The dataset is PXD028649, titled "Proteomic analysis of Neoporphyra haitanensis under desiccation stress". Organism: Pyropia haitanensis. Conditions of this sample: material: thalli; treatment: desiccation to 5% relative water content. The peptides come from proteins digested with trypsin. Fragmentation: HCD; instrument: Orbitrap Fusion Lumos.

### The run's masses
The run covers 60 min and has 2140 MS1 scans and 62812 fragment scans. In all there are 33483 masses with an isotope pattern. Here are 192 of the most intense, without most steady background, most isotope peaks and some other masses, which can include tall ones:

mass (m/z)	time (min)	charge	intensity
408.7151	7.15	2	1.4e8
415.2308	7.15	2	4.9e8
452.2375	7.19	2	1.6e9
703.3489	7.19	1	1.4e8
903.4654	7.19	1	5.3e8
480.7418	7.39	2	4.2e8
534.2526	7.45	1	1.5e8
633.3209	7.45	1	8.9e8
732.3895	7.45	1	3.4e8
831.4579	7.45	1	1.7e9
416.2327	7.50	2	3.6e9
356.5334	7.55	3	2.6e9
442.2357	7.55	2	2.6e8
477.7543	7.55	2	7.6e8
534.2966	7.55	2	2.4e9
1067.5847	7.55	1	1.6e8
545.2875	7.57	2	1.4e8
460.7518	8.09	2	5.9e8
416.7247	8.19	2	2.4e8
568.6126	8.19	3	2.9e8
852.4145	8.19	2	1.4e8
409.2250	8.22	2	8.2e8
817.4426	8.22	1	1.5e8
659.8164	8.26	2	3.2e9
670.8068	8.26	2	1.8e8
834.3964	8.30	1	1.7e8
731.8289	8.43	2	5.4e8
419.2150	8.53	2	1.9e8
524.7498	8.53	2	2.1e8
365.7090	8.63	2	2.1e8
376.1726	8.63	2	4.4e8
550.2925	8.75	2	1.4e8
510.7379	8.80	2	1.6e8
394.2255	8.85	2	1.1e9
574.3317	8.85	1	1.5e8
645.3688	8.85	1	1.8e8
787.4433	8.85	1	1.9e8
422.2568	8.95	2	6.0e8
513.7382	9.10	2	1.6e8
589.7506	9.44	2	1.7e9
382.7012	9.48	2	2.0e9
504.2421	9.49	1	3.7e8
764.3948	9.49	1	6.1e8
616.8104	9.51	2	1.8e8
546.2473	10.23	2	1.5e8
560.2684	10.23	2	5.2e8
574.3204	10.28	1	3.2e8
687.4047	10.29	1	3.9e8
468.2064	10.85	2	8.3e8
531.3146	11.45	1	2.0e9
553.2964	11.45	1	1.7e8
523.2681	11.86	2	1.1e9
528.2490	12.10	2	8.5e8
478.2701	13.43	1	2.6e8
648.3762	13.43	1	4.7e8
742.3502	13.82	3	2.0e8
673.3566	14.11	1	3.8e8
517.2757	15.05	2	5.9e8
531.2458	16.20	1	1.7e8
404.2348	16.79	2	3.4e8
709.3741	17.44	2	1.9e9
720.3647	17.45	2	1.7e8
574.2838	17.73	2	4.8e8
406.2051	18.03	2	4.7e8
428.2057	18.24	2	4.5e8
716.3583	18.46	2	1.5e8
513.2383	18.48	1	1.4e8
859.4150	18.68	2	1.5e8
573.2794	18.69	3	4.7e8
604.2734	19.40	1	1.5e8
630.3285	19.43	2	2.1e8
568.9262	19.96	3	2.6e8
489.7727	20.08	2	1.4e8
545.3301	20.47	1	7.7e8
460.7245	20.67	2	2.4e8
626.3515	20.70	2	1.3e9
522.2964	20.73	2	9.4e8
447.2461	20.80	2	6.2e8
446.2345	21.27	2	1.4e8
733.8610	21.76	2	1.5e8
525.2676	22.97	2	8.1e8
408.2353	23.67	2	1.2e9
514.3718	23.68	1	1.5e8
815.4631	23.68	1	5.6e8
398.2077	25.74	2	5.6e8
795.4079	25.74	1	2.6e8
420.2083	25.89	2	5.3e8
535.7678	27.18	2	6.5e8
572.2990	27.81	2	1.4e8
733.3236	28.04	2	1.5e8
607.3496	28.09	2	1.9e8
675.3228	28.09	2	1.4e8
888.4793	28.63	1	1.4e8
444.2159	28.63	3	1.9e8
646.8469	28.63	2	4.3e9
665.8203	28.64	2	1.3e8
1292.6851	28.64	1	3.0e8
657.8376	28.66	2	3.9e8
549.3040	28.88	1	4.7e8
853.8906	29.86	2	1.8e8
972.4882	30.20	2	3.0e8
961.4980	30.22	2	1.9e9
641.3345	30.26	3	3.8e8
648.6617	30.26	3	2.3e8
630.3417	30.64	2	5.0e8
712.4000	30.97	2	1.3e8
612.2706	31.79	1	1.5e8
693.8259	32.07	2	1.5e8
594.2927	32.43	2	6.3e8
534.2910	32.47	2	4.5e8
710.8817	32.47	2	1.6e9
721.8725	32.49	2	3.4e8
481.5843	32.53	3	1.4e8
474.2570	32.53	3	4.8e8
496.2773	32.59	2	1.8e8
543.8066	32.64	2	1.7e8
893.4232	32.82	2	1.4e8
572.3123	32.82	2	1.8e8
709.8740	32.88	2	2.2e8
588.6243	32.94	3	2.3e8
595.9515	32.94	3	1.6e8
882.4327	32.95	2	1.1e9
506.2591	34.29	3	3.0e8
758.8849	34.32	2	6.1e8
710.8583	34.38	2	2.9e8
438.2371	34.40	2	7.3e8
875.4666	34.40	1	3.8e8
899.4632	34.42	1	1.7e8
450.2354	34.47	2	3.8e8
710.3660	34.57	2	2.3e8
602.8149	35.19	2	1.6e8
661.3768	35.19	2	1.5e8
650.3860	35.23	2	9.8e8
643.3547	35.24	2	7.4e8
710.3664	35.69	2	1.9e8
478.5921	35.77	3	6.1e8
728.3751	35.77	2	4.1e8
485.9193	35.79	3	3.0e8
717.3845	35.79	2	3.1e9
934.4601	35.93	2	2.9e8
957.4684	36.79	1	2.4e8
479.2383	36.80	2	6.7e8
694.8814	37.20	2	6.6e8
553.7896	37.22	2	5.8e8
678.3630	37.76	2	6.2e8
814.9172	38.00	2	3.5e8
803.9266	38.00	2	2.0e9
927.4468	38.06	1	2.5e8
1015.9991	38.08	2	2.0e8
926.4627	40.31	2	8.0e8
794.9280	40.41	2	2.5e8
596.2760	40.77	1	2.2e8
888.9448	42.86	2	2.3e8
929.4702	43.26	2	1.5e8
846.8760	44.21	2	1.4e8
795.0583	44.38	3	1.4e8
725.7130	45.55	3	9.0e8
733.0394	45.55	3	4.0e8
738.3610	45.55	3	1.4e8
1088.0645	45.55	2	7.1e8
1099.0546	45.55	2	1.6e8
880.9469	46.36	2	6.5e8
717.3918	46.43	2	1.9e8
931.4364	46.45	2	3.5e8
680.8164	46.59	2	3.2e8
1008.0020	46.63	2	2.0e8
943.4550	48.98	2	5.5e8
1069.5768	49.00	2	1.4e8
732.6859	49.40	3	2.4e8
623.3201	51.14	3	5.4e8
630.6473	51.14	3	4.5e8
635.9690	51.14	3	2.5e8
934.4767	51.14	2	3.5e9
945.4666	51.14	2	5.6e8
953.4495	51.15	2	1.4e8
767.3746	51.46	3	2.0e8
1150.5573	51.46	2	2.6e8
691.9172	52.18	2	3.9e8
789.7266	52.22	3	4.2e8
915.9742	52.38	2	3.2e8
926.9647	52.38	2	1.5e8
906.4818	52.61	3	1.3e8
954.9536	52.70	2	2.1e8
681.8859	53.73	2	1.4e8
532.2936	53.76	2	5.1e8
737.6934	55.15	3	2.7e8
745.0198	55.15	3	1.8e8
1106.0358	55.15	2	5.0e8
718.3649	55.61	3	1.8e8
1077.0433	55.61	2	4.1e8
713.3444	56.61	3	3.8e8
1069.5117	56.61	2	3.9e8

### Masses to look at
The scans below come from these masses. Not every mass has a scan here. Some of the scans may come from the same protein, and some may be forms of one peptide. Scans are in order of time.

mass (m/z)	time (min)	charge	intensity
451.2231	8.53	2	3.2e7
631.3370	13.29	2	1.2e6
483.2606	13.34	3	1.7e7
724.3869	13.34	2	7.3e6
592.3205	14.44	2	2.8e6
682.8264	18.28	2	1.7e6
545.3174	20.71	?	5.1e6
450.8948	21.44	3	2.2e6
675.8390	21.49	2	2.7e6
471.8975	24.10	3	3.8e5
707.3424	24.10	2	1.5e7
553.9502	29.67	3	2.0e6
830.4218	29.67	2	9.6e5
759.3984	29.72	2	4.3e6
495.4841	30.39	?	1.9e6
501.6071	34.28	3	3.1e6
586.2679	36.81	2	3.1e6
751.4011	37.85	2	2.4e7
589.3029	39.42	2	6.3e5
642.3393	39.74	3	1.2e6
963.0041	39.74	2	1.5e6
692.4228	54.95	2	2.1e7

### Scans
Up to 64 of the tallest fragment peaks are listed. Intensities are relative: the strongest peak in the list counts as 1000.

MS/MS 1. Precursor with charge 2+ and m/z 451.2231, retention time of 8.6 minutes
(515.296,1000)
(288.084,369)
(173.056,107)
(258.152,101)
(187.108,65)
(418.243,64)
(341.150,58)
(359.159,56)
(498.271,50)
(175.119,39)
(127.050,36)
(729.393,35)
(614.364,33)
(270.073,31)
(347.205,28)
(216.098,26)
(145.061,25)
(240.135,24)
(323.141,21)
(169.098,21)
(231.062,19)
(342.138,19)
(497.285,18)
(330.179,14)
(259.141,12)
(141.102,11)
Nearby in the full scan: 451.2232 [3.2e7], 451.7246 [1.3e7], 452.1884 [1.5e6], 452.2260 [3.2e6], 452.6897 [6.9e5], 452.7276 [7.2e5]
Candidates, best first:
1. GDDVPAATR [almost certain, 99%]
Peak annotations:
m/z 175.12: y1
m/z 347.21: y3
m/z 418.24: y4
m/z 515.30: y5
m/z 258.15: y5^2+
m/z 614.36: y6
m/z 729.39: y7
m/z 173.06: b2
m/z 288.08: b3
m/z 259.14: y2-NH3
m/z 330.18: y3-NH3
m/z 497.29: y5-H2O
m/z 498.27: y5-NH3
m/z 270.07: b3-H2O
m/z 145.06: a2
m/z 141.10: PA-CO internal
m/z 169.10: PA internal
m/z 231.06: DD internal
m/z 240.14: PAA internal

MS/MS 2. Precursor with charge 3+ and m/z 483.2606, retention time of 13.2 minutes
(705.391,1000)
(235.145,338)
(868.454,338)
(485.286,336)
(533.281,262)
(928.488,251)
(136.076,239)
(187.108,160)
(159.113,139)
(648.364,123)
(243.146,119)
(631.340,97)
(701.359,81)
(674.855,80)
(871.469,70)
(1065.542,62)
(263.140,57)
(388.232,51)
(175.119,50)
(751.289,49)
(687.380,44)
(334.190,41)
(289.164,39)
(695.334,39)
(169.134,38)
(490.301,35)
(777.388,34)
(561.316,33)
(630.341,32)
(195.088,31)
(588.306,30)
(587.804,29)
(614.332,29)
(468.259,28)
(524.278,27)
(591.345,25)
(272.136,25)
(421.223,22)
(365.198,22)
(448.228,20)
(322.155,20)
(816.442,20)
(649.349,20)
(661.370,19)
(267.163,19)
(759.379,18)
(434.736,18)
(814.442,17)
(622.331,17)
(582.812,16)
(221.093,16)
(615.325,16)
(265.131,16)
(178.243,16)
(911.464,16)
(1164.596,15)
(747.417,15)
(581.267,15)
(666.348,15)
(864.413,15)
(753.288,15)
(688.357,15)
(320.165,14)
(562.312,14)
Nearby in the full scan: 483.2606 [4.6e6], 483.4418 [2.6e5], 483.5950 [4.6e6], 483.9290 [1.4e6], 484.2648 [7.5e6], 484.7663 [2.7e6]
Candidates, best first:
1. VSPVHGGLSEPVNR [almost certain, 99%]
Peak annotations:
m/z 175.12: y1
m/z 289.16: y2
m/z 388.23: y3
m/z 485.29: y4
m/z 243.15: y4^2+
m/z 614.33: y5
m/z 701.36: y6
m/z 814.44: y7
m/z 871.47: y8
m/z 928.49: y9
m/z 1065.54: y10
m/z 533.28: y10^2+
m/z 582.81: y11^2+
m/z 631.34: y12^2+
m/z 674.86: y13^2+
m/z 187.11: b2
m/z 747.42: b8
m/z 272.14: y2-NH3
m/z 468.26: y4-NH3
m/z 911.46: y9-NH3
m/z 524.28: y10-H2O^2+
m/z 622.33: y12-H2O^2+
m/z 666.35: y13-NH3^2+
m/z 816.44: b9-H2O
m/z 159.11: a2
m/z 195.09: HG internal
m/z 334.19: PVH internal
m/z 421.22: SPVH internal
m/z 561.32: PVHGGL internal

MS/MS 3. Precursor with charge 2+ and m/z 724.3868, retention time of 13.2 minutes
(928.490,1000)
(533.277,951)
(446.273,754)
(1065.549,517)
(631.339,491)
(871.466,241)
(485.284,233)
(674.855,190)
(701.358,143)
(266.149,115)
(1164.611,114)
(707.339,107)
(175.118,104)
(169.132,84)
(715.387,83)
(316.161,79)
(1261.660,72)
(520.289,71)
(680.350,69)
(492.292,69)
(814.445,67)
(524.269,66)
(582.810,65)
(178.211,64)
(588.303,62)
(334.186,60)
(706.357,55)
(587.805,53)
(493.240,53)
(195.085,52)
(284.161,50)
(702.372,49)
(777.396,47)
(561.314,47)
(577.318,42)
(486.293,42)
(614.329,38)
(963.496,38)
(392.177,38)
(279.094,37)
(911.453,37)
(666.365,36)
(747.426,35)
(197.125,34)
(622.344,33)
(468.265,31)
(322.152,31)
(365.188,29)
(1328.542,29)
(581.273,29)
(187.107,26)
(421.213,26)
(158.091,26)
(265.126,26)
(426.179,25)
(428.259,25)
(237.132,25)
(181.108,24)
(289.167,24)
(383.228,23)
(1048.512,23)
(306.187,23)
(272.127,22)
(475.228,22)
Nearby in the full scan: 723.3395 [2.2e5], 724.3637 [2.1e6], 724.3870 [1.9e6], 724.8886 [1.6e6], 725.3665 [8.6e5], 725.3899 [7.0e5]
The same neutral mass as scan 2, in a different charge state and at about the same time. The peaks in common include that scan's y7, y8, y9, y10, y10^2+, y11^2+, y12^2+ and y13^2+.
Candidates, best first:
1. VSPVHGGLSEPVNR [almost certain, 99%]
Peak annotations:
m/z 175.12: y1
m/z 289.17: y2
m/z 485.28: y4
m/z 614.33: y5
m/z 701.36: y6
m/z 814.45: y7
m/z 871.47: y8
m/z 928.49: y9
m/z 1065.55: y10
m/z 533.28: y10^2+
m/z 1164.61: y11
m/z 582.81: y11^2+
m/z 1261.66: y12
m/z 631.34: y12^2+
m/z 674.86: y13^2+
m/z 187.11: b2
m/z 284.16: b3
m/z 383.23: b4
m/z 520.29: b5
m/z 577.32: b6
m/z 747.43: b8
m/z 963.50: b10
m/z 158.09: y1-NH3
m/z 468.27: y4-NH3
m/z 911.45: y9-NH3
m/z 1048.51: y10-NH3
m/z 524.27: y10-H2O^2+
m/z 266.15: b3-H2O
m/z 492.29: a5
m/z 715.39: precursor-H2O^2+
m/z 334.19: PVH internal
m/z 561.31: PVHGGL internal

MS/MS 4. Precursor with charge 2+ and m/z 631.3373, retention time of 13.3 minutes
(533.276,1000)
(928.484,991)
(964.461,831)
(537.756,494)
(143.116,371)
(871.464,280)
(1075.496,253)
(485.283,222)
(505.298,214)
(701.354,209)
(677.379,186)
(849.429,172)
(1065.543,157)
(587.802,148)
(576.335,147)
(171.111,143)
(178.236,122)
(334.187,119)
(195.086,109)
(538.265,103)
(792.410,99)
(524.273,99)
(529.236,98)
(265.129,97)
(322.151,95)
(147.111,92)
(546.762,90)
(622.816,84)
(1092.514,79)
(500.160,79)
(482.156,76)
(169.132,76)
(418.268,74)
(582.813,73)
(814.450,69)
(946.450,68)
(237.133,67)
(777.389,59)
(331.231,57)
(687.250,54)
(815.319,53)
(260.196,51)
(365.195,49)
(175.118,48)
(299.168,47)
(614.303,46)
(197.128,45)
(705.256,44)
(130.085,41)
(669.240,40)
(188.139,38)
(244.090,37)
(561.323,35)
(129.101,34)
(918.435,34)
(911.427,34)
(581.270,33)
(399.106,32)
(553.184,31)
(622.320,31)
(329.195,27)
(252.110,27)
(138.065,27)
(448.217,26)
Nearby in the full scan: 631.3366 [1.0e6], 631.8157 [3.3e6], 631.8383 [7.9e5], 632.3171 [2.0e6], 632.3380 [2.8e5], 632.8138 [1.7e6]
Compared with scan 3, the neutral mass is about 186.10 Da lighter. Shared peaks include that scan's y4, y6, y7, y8, y9, y10, y10^2+ and y11^2+. Moved by the same mass: scan 3's b4 to 197.13 (b2 here), b5 to 334.19 (b3 here), b10 to 777.39 (b8 here).
Candidates, best first:
1. PVHGGLSEPVNR [almost certain, 99%]
Peak annotations:
m/z 175.12: y1
m/z 485.28: y4
m/z 701.35: y6
m/z 814.45: y7
m/z 871.46: y8
m/z 928.48: y9
m/z 1065.54: y10
m/z 533.28: y10^2+
m/z 582.81: y11^2+
m/z 197.13: b2
m/z 334.19: b3
m/z 777.39: b8
m/z 524.27: y10-H2O^2+
m/z 169.13: a2
m/z 622.82: precursor-NH3^2+
m/z 143.12: GL-CO internal
m/z 171.11: GL internal
m/z 195.09: HG internal
m/z 237.13: VH internal
m/z 252.11: HGG internal
m/z 365.20: HGGL internal

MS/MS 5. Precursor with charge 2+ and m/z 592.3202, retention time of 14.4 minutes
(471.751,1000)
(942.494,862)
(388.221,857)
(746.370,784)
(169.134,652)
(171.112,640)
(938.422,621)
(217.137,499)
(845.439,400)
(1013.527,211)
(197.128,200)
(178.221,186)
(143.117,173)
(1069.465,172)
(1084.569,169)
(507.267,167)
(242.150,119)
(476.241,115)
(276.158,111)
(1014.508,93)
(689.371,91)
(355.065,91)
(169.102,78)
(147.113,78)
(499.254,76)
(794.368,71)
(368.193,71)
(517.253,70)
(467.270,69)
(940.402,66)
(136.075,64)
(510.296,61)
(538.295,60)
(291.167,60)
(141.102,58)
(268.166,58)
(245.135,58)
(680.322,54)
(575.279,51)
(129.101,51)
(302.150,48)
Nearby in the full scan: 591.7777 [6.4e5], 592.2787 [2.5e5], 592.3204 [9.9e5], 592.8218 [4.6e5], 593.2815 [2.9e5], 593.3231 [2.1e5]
Candidates, best first:
1. VAAPVGNVAEEK [almost certain, 99%]
Peak annotations:
m/z 147.11: y1
m/z 276.16: y2
m/z 476.24: y4
m/z 746.37: y7
m/z 845.44: y8
m/z 942.49: y9
m/z 471.75: y9^2+
m/z 1013.53: y10
m/z 507.27: y10^2+
m/z 1084.57: y11
m/z 171.11: b2
m/z 242.15: b3
m/z 143.12: a2
m/z 169.13: PV-CO internal
m/z 197.13: PV internal
m/z 268.17: APV internal
m/z 368.19: PVGN internal

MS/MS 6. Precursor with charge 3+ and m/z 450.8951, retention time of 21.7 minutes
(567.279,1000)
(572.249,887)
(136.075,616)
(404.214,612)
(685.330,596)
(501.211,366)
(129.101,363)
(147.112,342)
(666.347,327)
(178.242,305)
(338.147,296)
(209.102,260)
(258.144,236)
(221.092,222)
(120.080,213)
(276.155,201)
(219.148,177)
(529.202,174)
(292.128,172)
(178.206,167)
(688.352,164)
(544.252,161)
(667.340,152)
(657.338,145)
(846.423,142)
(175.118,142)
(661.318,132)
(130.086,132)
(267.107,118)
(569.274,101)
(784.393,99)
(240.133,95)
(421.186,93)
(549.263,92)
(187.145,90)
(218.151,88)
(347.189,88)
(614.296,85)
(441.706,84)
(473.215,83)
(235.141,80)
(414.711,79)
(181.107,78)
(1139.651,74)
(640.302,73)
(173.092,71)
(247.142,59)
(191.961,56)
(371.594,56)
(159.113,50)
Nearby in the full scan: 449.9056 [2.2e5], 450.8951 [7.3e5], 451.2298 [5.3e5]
Candidates, best first:
1. AHEYALVYGAEK [almost certain, 99%]
Peak annotations:
m/z 147.11: y1
m/z 276.16: y2
m/z 347.19: y3
m/z 404.21: y4
m/z 567.28: y5
m/z 666.35: y6
m/z 209.10: b2
m/z 338.15: b3
m/z 501.21: b4
m/z 572.25: b5
m/z 685.33: b6
m/z 784.39: b7
m/z 129.10: y1-H2O
m/z 130.09: y1-NH3
m/z 258.14: y2-H2O
m/z 549.26: y5-H2O
m/z 181.11: a2
m/z 473.22: a4
m/z 544.25: a5
m/z 657.34: a6
m/z 221.09: YG internal
m/z 267.11: HE internal
m/z 292.13: YGA internal
m/z 136.08: immonium Y

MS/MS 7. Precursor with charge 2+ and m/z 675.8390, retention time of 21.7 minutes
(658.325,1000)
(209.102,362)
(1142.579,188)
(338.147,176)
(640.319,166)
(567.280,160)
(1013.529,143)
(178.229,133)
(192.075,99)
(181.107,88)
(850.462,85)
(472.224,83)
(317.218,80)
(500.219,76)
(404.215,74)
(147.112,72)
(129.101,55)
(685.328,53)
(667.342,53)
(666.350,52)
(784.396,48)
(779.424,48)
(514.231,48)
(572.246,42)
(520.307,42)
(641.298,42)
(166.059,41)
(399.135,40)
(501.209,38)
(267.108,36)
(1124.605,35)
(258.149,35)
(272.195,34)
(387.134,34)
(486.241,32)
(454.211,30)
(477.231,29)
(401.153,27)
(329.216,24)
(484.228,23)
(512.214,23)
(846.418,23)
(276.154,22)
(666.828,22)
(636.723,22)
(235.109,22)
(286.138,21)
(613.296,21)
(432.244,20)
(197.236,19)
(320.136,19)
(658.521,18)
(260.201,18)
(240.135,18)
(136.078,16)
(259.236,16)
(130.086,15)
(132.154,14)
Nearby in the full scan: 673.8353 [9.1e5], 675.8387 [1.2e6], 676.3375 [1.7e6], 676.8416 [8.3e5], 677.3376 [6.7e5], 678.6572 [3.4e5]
The same neutral mass as scan 6, in a different charge state and at about the same time. Shared peaks include that scan's b5, b6, b7, y1, y2, y4, y5 and y6.
Candidates, best first:
1. AHEYALVYGAEK [almost certain, 99%]
Peak annotations:
m/z 147.11: y1
m/z 276.15: y2
m/z 404.22: y4
m/z 567.28: y5
m/z 666.35: y6
m/z 779.42: y7
m/z 850.46: y8
m/z 1013.53: y9
m/z 1142.58: y10
m/z 640.32: y11^2+
m/z 209.10: b2
m/z 338.15: b3
m/z 501.21: b4
m/z 572.25: b5
m/z 685.33: b6
m/z 784.40: b7
m/z 129.10: y1-H2O
m/z 130.09: y1-NH3
m/z 258.15: y2-H2O
m/z 320.14: b3-H2O
m/z 181.11: a2
m/z 666.83: precursor-H2O^2+
m/z 235.11: YA internal
m/z 267.11: HE internal
m/z 477.23: EYAL internal
m/z 136.08: immonium Y

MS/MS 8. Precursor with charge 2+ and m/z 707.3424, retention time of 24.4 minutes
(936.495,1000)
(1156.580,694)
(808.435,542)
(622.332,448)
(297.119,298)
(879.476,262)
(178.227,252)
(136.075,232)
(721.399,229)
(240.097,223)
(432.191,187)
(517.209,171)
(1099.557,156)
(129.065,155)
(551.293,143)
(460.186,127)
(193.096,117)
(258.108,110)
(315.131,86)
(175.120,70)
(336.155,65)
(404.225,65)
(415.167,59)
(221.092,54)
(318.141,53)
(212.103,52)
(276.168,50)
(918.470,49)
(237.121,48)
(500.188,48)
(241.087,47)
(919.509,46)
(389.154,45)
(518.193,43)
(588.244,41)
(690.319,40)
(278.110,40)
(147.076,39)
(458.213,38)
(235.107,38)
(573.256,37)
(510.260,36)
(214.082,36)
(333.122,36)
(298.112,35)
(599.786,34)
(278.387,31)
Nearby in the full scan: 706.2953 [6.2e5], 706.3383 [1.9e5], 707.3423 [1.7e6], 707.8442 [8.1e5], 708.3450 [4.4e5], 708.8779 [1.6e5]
Candidates, best first:
1. EQGYGASVAFQTR [almost certain, 99%]
Peak annotations:
m/z 175.12: y1
m/z 276.17: y2
m/z 404.23: y3
m/z 551.29: y4
m/z 622.33: y5
m/z 721.40: y6
m/z 808.44: y7
m/z 879.48: y8
m/z 936.50: y9
m/z 1099.56: y10
m/z 1156.58: y11
m/z 258.11: b2
m/z 315.13: b3
m/z 918.47: y9-H2O
m/z 240.10: b2-H2O
m/z 241.09: b2-NH3
m/z 297.12: b3-H2O
m/z 460.19: b4-H2O
m/z 517.21: b5-H2O
m/z 518.19: b5-NH3
m/z 588.24: b6-H2O
m/z 129.07: GA internal
m/z 193.10: GY-CO internal
m/z 221.09: GY internal
m/z 136.08: immonium Y

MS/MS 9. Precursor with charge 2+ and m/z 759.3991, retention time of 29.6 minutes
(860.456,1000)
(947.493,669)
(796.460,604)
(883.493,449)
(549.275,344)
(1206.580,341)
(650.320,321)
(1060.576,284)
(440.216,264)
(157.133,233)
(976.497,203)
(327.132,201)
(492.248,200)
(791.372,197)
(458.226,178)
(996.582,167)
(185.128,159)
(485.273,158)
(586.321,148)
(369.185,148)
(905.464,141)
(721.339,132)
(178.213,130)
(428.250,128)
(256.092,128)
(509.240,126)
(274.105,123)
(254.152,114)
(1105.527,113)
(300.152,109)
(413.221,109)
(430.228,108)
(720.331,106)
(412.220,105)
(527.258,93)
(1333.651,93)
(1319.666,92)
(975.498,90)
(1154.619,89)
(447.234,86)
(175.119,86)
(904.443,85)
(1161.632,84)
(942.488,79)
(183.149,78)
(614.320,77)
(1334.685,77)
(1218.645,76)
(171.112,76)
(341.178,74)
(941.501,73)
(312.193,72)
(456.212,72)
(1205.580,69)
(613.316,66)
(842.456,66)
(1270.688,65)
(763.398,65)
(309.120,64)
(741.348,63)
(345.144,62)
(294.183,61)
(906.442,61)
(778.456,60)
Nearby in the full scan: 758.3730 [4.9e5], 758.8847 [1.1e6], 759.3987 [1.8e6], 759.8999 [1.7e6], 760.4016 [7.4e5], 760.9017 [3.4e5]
Candidates, best first:
1. IADGTLSPLTGPM(+15.99)TK [almost certain, 99%]
Peak annotations:
m/z 492.25: y4
m/z 549.28: y5
m/z 650.32: y6
m/z 763.40: y7
m/z 860.46: y8
m/z 947.49: y9
m/z 1060.58: y10
m/z 1161.63: y11
m/z 1218.65: y12
m/z 1333.65: y13
m/z 185.13: b2
m/z 300.15: b3
m/z 458.23: b5
m/z 428.25: y4-CH4SO
m/z 485.27: y5-CH4SO
m/z 586.32: y6-CH4SO
m/z 796.46: y8-CH4SO
m/z 842.46: y8-H2O
m/z 883.49: y9-CH4SO
m/z 440.22: b5-H2O
m/z 157.13: a2
m/z 430.23: a5
m/z 256.09: DGT-H2O internal
m/z 274.11: DGT internal
m/z 294.18: PLT-H2O internal
m/z 312.19: PLT internal
m/z 345.14: ADGT internal

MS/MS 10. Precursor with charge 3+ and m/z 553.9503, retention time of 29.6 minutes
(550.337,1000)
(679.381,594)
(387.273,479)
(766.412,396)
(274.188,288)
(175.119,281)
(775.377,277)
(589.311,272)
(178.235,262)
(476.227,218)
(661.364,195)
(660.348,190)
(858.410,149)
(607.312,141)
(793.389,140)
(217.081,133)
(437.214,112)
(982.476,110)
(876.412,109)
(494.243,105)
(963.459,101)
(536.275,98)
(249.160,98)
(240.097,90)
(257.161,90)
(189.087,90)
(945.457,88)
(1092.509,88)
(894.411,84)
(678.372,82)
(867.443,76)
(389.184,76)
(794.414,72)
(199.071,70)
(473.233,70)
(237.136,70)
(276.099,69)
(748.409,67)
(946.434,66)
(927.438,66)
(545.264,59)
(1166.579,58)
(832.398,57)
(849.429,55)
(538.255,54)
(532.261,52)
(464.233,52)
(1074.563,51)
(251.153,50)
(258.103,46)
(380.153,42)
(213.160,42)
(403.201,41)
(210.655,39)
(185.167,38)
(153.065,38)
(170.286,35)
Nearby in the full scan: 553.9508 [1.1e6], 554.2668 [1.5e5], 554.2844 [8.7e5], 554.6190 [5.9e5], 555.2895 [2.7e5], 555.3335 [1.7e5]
Candidates, best first:
1. EQVHLADTSEYIVR [almost certain, 99%]
Peak annotations:
m/z 175.12: y1
m/z 274.19: y2
m/z 387.27: y3
m/z 550.34: y4
m/z 679.38: y5
m/z 766.41: y6
m/z 867.44: y7
m/z 982.48: y8
m/z 494.24: b4
m/z 607.31: b5
m/z 793.39: b7
m/z 257.16: y2-NH3
m/z 661.36: y5-H2O
m/z 748.41: y6-H2O
m/z 240.10: b2-H2O
m/z 476.23: b4-H2O
m/z 589.31: b5-H2O
m/z 660.35: b6-H2O
m/z 775.38: b7-H2O
m/z 876.41: b8-H2O
m/z 963.46: b9-H2O
m/z 1092.51: b10-H2O
m/z 185.17: IV-CO internal
m/z 189.09: TS internal
m/z 199.07: DT-H2O internal
m/z 213.16: IV internal
m/z 217.08: DT internal
m/z 237.14: VH internal
m/z 251.15: HL internal
m/z 437.21: HLAD internal

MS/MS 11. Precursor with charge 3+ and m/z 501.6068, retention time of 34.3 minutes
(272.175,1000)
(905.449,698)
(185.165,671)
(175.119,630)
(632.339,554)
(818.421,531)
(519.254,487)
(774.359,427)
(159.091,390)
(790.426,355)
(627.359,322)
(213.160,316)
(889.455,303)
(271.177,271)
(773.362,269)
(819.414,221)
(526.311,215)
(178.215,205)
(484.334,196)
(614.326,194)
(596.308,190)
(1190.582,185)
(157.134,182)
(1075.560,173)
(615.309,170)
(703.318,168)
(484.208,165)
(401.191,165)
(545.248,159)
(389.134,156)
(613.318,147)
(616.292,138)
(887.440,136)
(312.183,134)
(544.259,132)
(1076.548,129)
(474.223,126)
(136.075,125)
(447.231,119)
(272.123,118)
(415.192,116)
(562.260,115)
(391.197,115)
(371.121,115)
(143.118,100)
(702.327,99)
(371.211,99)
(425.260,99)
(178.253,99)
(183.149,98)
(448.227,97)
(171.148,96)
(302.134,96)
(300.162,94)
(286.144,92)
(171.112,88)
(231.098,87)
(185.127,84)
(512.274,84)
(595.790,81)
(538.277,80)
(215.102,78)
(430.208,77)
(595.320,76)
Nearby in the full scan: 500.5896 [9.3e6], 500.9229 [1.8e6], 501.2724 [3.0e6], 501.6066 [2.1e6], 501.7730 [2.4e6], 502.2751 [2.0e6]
Candidates, best first:
1. IVVNATDYTTLHR [highly likely, 95%]
Peak annotations:
m/z 175.12: y1
m/z 312.18: y2
m/z 425.26: y3
m/z 526.31: y4
m/z 627.36: y5
m/z 790.43: y6
m/z 905.45: y7
m/z 213.16: b2
m/z 887.44: y7-H2O
m/z 185.17: a2
m/z 136.08: immonium Y

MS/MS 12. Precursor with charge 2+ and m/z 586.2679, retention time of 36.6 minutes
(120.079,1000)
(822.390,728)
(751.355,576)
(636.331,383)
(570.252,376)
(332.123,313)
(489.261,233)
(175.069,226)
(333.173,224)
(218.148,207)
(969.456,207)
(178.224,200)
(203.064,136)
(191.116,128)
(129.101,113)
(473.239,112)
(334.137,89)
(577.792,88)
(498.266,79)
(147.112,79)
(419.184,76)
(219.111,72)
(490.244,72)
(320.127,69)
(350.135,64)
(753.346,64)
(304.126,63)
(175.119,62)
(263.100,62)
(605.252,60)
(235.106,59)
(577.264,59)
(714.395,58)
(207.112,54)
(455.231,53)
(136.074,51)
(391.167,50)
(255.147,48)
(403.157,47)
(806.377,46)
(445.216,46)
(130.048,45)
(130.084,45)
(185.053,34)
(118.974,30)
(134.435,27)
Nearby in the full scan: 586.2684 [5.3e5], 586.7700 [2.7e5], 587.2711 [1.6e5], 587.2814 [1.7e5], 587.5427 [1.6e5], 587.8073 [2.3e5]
Candidates, best first:
1. DSFADFGVDAK [almost certain, 99%]
Peak annotations:
m/z 147.11: y1
m/z 218.15: y2
m/z 333.17: y3
m/z 489.26: y5
m/z 636.33: y6
m/z 751.36: y7
m/z 822.39: y8
m/z 969.46: y9
m/z 203.06: b2
m/z 350.14: b3
m/z 129.10: y1-H2O
m/z 130.08: y1-NH3
m/z 185.05: b2-H2O
m/z 332.12: b3-H2O
m/z 403.16: b4-H2O
m/z 175.07: a2
m/z 191.12: FA-CO internal
m/z 207.11: SF-CO internal
m/z 219.11: FA internal
m/z 235.11: SF internal
m/z 263.10: DF internal
m/z 334.14: FAD internal
m/z 120.08: immonium F

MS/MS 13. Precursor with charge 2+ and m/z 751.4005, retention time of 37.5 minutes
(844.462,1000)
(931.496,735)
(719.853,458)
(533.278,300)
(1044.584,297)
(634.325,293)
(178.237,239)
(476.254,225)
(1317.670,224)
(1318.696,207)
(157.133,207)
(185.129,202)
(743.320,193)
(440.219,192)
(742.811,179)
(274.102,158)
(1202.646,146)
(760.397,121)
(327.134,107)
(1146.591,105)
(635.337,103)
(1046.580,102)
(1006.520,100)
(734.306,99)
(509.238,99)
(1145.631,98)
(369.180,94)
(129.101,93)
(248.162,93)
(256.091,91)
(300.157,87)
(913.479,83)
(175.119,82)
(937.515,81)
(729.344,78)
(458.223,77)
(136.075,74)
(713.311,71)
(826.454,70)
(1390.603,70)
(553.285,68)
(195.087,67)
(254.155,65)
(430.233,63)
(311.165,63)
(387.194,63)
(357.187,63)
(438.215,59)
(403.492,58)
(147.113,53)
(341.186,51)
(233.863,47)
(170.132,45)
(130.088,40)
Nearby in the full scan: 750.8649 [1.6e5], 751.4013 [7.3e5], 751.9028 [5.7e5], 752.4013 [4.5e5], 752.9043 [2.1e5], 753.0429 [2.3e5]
Against scan 9, the neutral mass is about 16.00 Da lighter. Recurring here: that scan's b2, b3 and b5. Shifted by that mass: scan 9's y4 to 476.25, y5 to 533.28, y6 to 634.33, y8 to 844.46, y9 to 931.50.
Candidates, best first:
1. IADGTLSPLTGPMTK [almost certain, 99%]
Peak annotations:
m/z 147.11: y1
m/z 248.16: y2
m/z 476.25: y4
m/z 533.28: y5
m/z 634.33: y6
m/z 844.46: y8
m/z 931.50: y9
m/z 1044.58: y10
m/z 1145.63: y11
m/z 1202.65: y12
m/z 1317.67: y13
m/z 185.13: b2
m/z 300.16: b3
m/z 458.22: b5
m/z 129.10: y1-H2O
m/z 130.09: y1-NH3
m/z 826.45: y8-H2O
m/z 913.48: y9-H2O
m/z 440.22: b5-H2O
m/z 157.13: a2
m/z 430.23: a5
m/z 256.09: DGT-H2O internal
m/z 274.10: DGT internal

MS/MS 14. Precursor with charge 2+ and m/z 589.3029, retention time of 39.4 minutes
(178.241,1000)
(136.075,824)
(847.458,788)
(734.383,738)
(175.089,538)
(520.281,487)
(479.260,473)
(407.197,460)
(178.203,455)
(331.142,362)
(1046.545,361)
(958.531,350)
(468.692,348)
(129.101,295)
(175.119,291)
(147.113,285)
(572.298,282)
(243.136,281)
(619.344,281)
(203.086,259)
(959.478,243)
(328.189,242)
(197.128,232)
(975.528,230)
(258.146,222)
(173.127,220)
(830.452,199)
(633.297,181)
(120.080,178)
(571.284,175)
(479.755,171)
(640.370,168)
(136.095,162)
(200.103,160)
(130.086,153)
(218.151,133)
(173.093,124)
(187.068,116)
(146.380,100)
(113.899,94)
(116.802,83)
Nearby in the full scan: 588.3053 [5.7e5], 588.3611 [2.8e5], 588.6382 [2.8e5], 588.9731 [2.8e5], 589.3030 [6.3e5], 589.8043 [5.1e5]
Candidates, best first:
1. MAQIDVLMEK [almost certain, 99%]
Peak annotations:
m/z 147.11: y1
m/z 407.20: y3
m/z 520.28: y4
m/z 619.34: y5
m/z 734.38: y6
m/z 847.46: y7
m/z 975.53: y8
m/z 1046.55: y9
m/z 203.09: b2
m/z 331.14: b3
m/z 129.10: y1-H2O
m/z 130.09: y1-NH3
m/z 258.15: y2-H2O
m/z 479.26: y8-H2O^2+
m/z 479.76: y8-NH3^2+
m/z 175.09: a2
m/z 200.10: AQ internal
m/z 328.19: IDV internal

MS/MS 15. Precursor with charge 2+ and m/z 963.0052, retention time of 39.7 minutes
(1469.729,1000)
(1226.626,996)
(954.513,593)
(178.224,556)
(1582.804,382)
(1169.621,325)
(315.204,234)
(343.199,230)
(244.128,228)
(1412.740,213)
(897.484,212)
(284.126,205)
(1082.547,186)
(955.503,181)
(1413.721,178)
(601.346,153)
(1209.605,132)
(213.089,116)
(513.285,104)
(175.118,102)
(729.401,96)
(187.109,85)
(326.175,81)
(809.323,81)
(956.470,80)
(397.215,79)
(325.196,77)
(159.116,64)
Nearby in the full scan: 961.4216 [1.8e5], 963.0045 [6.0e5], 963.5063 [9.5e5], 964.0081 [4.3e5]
Candidates, best first:
1. SVGVIGWGSQGPAQAQNLR [almost certain, 99%]
Peak annotations:
m/z 175.12: y1
m/z 601.35: y5
m/z 729.40: y6
m/z 897.48: y8
m/z 954.51: y9
m/z 1169.62: y11
m/z 1226.63: y12
m/z 1469.73: y14
m/z 1582.80: y15
m/z 187.11: b2
m/z 244.13: b3
m/z 343.20: b4
m/z 513.29: y4-NH3
m/z 1209.61: y12-NH3
m/z 159.12: a2
m/z 315.20: a4

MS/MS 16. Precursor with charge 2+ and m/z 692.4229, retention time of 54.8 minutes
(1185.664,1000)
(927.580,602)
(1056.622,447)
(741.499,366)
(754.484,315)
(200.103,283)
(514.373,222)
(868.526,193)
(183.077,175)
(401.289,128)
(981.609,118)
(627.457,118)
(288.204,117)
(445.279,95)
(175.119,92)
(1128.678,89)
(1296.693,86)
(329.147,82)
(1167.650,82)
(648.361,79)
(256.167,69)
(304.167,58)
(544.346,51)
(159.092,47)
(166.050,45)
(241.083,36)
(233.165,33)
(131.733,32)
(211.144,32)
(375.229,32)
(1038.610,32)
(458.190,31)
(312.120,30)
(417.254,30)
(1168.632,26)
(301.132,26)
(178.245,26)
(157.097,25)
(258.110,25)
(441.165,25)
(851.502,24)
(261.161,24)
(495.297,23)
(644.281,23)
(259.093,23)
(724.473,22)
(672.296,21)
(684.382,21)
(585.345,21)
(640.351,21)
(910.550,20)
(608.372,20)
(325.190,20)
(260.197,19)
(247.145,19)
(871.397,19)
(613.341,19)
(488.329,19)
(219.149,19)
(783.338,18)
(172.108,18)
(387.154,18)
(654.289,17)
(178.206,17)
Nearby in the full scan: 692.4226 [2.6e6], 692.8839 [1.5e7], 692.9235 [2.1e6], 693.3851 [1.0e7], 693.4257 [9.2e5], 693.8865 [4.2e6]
Candidates, best first:
1. VGVFLNPLVGQLK [almost certain, 99%]
Peak annotations:
m/z 260.20: y2
m/z 445.28: y4
m/z 544.35: y5
m/z 754.48: y7
m/z 868.53: y8
m/z 981.61: y9
m/z 1128.68: y10
m/z 157.10: b2
m/z 256.17: b3
m/z 851.50: y8-NH3
m/z 613.34: b6-NH3
Likely co-fragmented peptide: AQEEWNILILR (2+, m/z 692.88): y1 175.12, b2 200.10, y2 288.20, b3 329.15, y3 401.29, b4 458.19, y4 514.37, y5 627.46, y6 741.50, b7 871.40, y7 927.58, y8 1056.62, y9 1185.66

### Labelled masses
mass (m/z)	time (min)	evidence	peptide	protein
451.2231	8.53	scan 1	GDDVPAATR	atps
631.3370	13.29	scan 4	PVHGGLSEPVNR	atps
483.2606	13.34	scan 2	VSPVHGGLSEPVNR	atps
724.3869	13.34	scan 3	VSPVHGGLSEPVNR	atps
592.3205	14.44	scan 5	VAAPVGNVAEEK	Uncharacterized protein (A0ACC3CH62)
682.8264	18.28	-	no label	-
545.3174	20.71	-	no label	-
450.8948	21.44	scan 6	AHEYALVYGAEK	atps
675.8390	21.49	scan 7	AHEYALVYGAEK	atps
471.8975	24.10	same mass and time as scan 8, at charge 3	EQGYGASVAFQTR	atps
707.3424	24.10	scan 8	EQGYGASVAFQTR	atps
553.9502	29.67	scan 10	EQVHLADTSEYIVR	Uncharacterized protein (A0ACC3CH62)
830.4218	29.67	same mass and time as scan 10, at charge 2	EQVHLADTSEYIVR	Uncharacterized protein (A0ACC3CH62)
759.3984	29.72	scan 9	IADGTLSPLTGPM(+15.99)TK	atps
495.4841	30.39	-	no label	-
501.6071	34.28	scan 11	IVVNATDYTTLHR	atps
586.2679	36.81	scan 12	DSFADFGVDAK	Uncharacterized protein (A0ACC3CH62)
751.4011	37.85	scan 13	IADGTLSPLTGPMTK	atps
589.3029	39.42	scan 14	MAQIDVLMEK	Uncharacterized protein (A0ACC3CH62)
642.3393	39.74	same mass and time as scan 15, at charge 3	SVGVIGWGSQGPAQAQNLR	Uncharacterized protein (A0ACC3CH62)
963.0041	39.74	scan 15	SVGVIGWGSQGPAQAQNLR	Uncharacterized protein (A0ACC3CH62)
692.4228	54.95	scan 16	VGVFLNPLVGQLK	atps

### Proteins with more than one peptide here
- Scans 1, 2, 3, 4, 6, 7, 8, 9, 11, 13 and 16: 8 peptides of Sulfate adenylyltransferase (atps, Q60FC6, Pyropia yezoensis). These scans cover residues 4-17, 31-58, 185-197, 203-214 and 225-246 of its 420 residues.
- Scans 5, 10, 12, 14 and 15: 5 peptides of Uncharacterized protein (I4F81_011579, A0ACC3CH62, Pyropia yezoensis). These scans cover residues 48-59, 73-86, 104-133 and 444-453 of its 568 residues.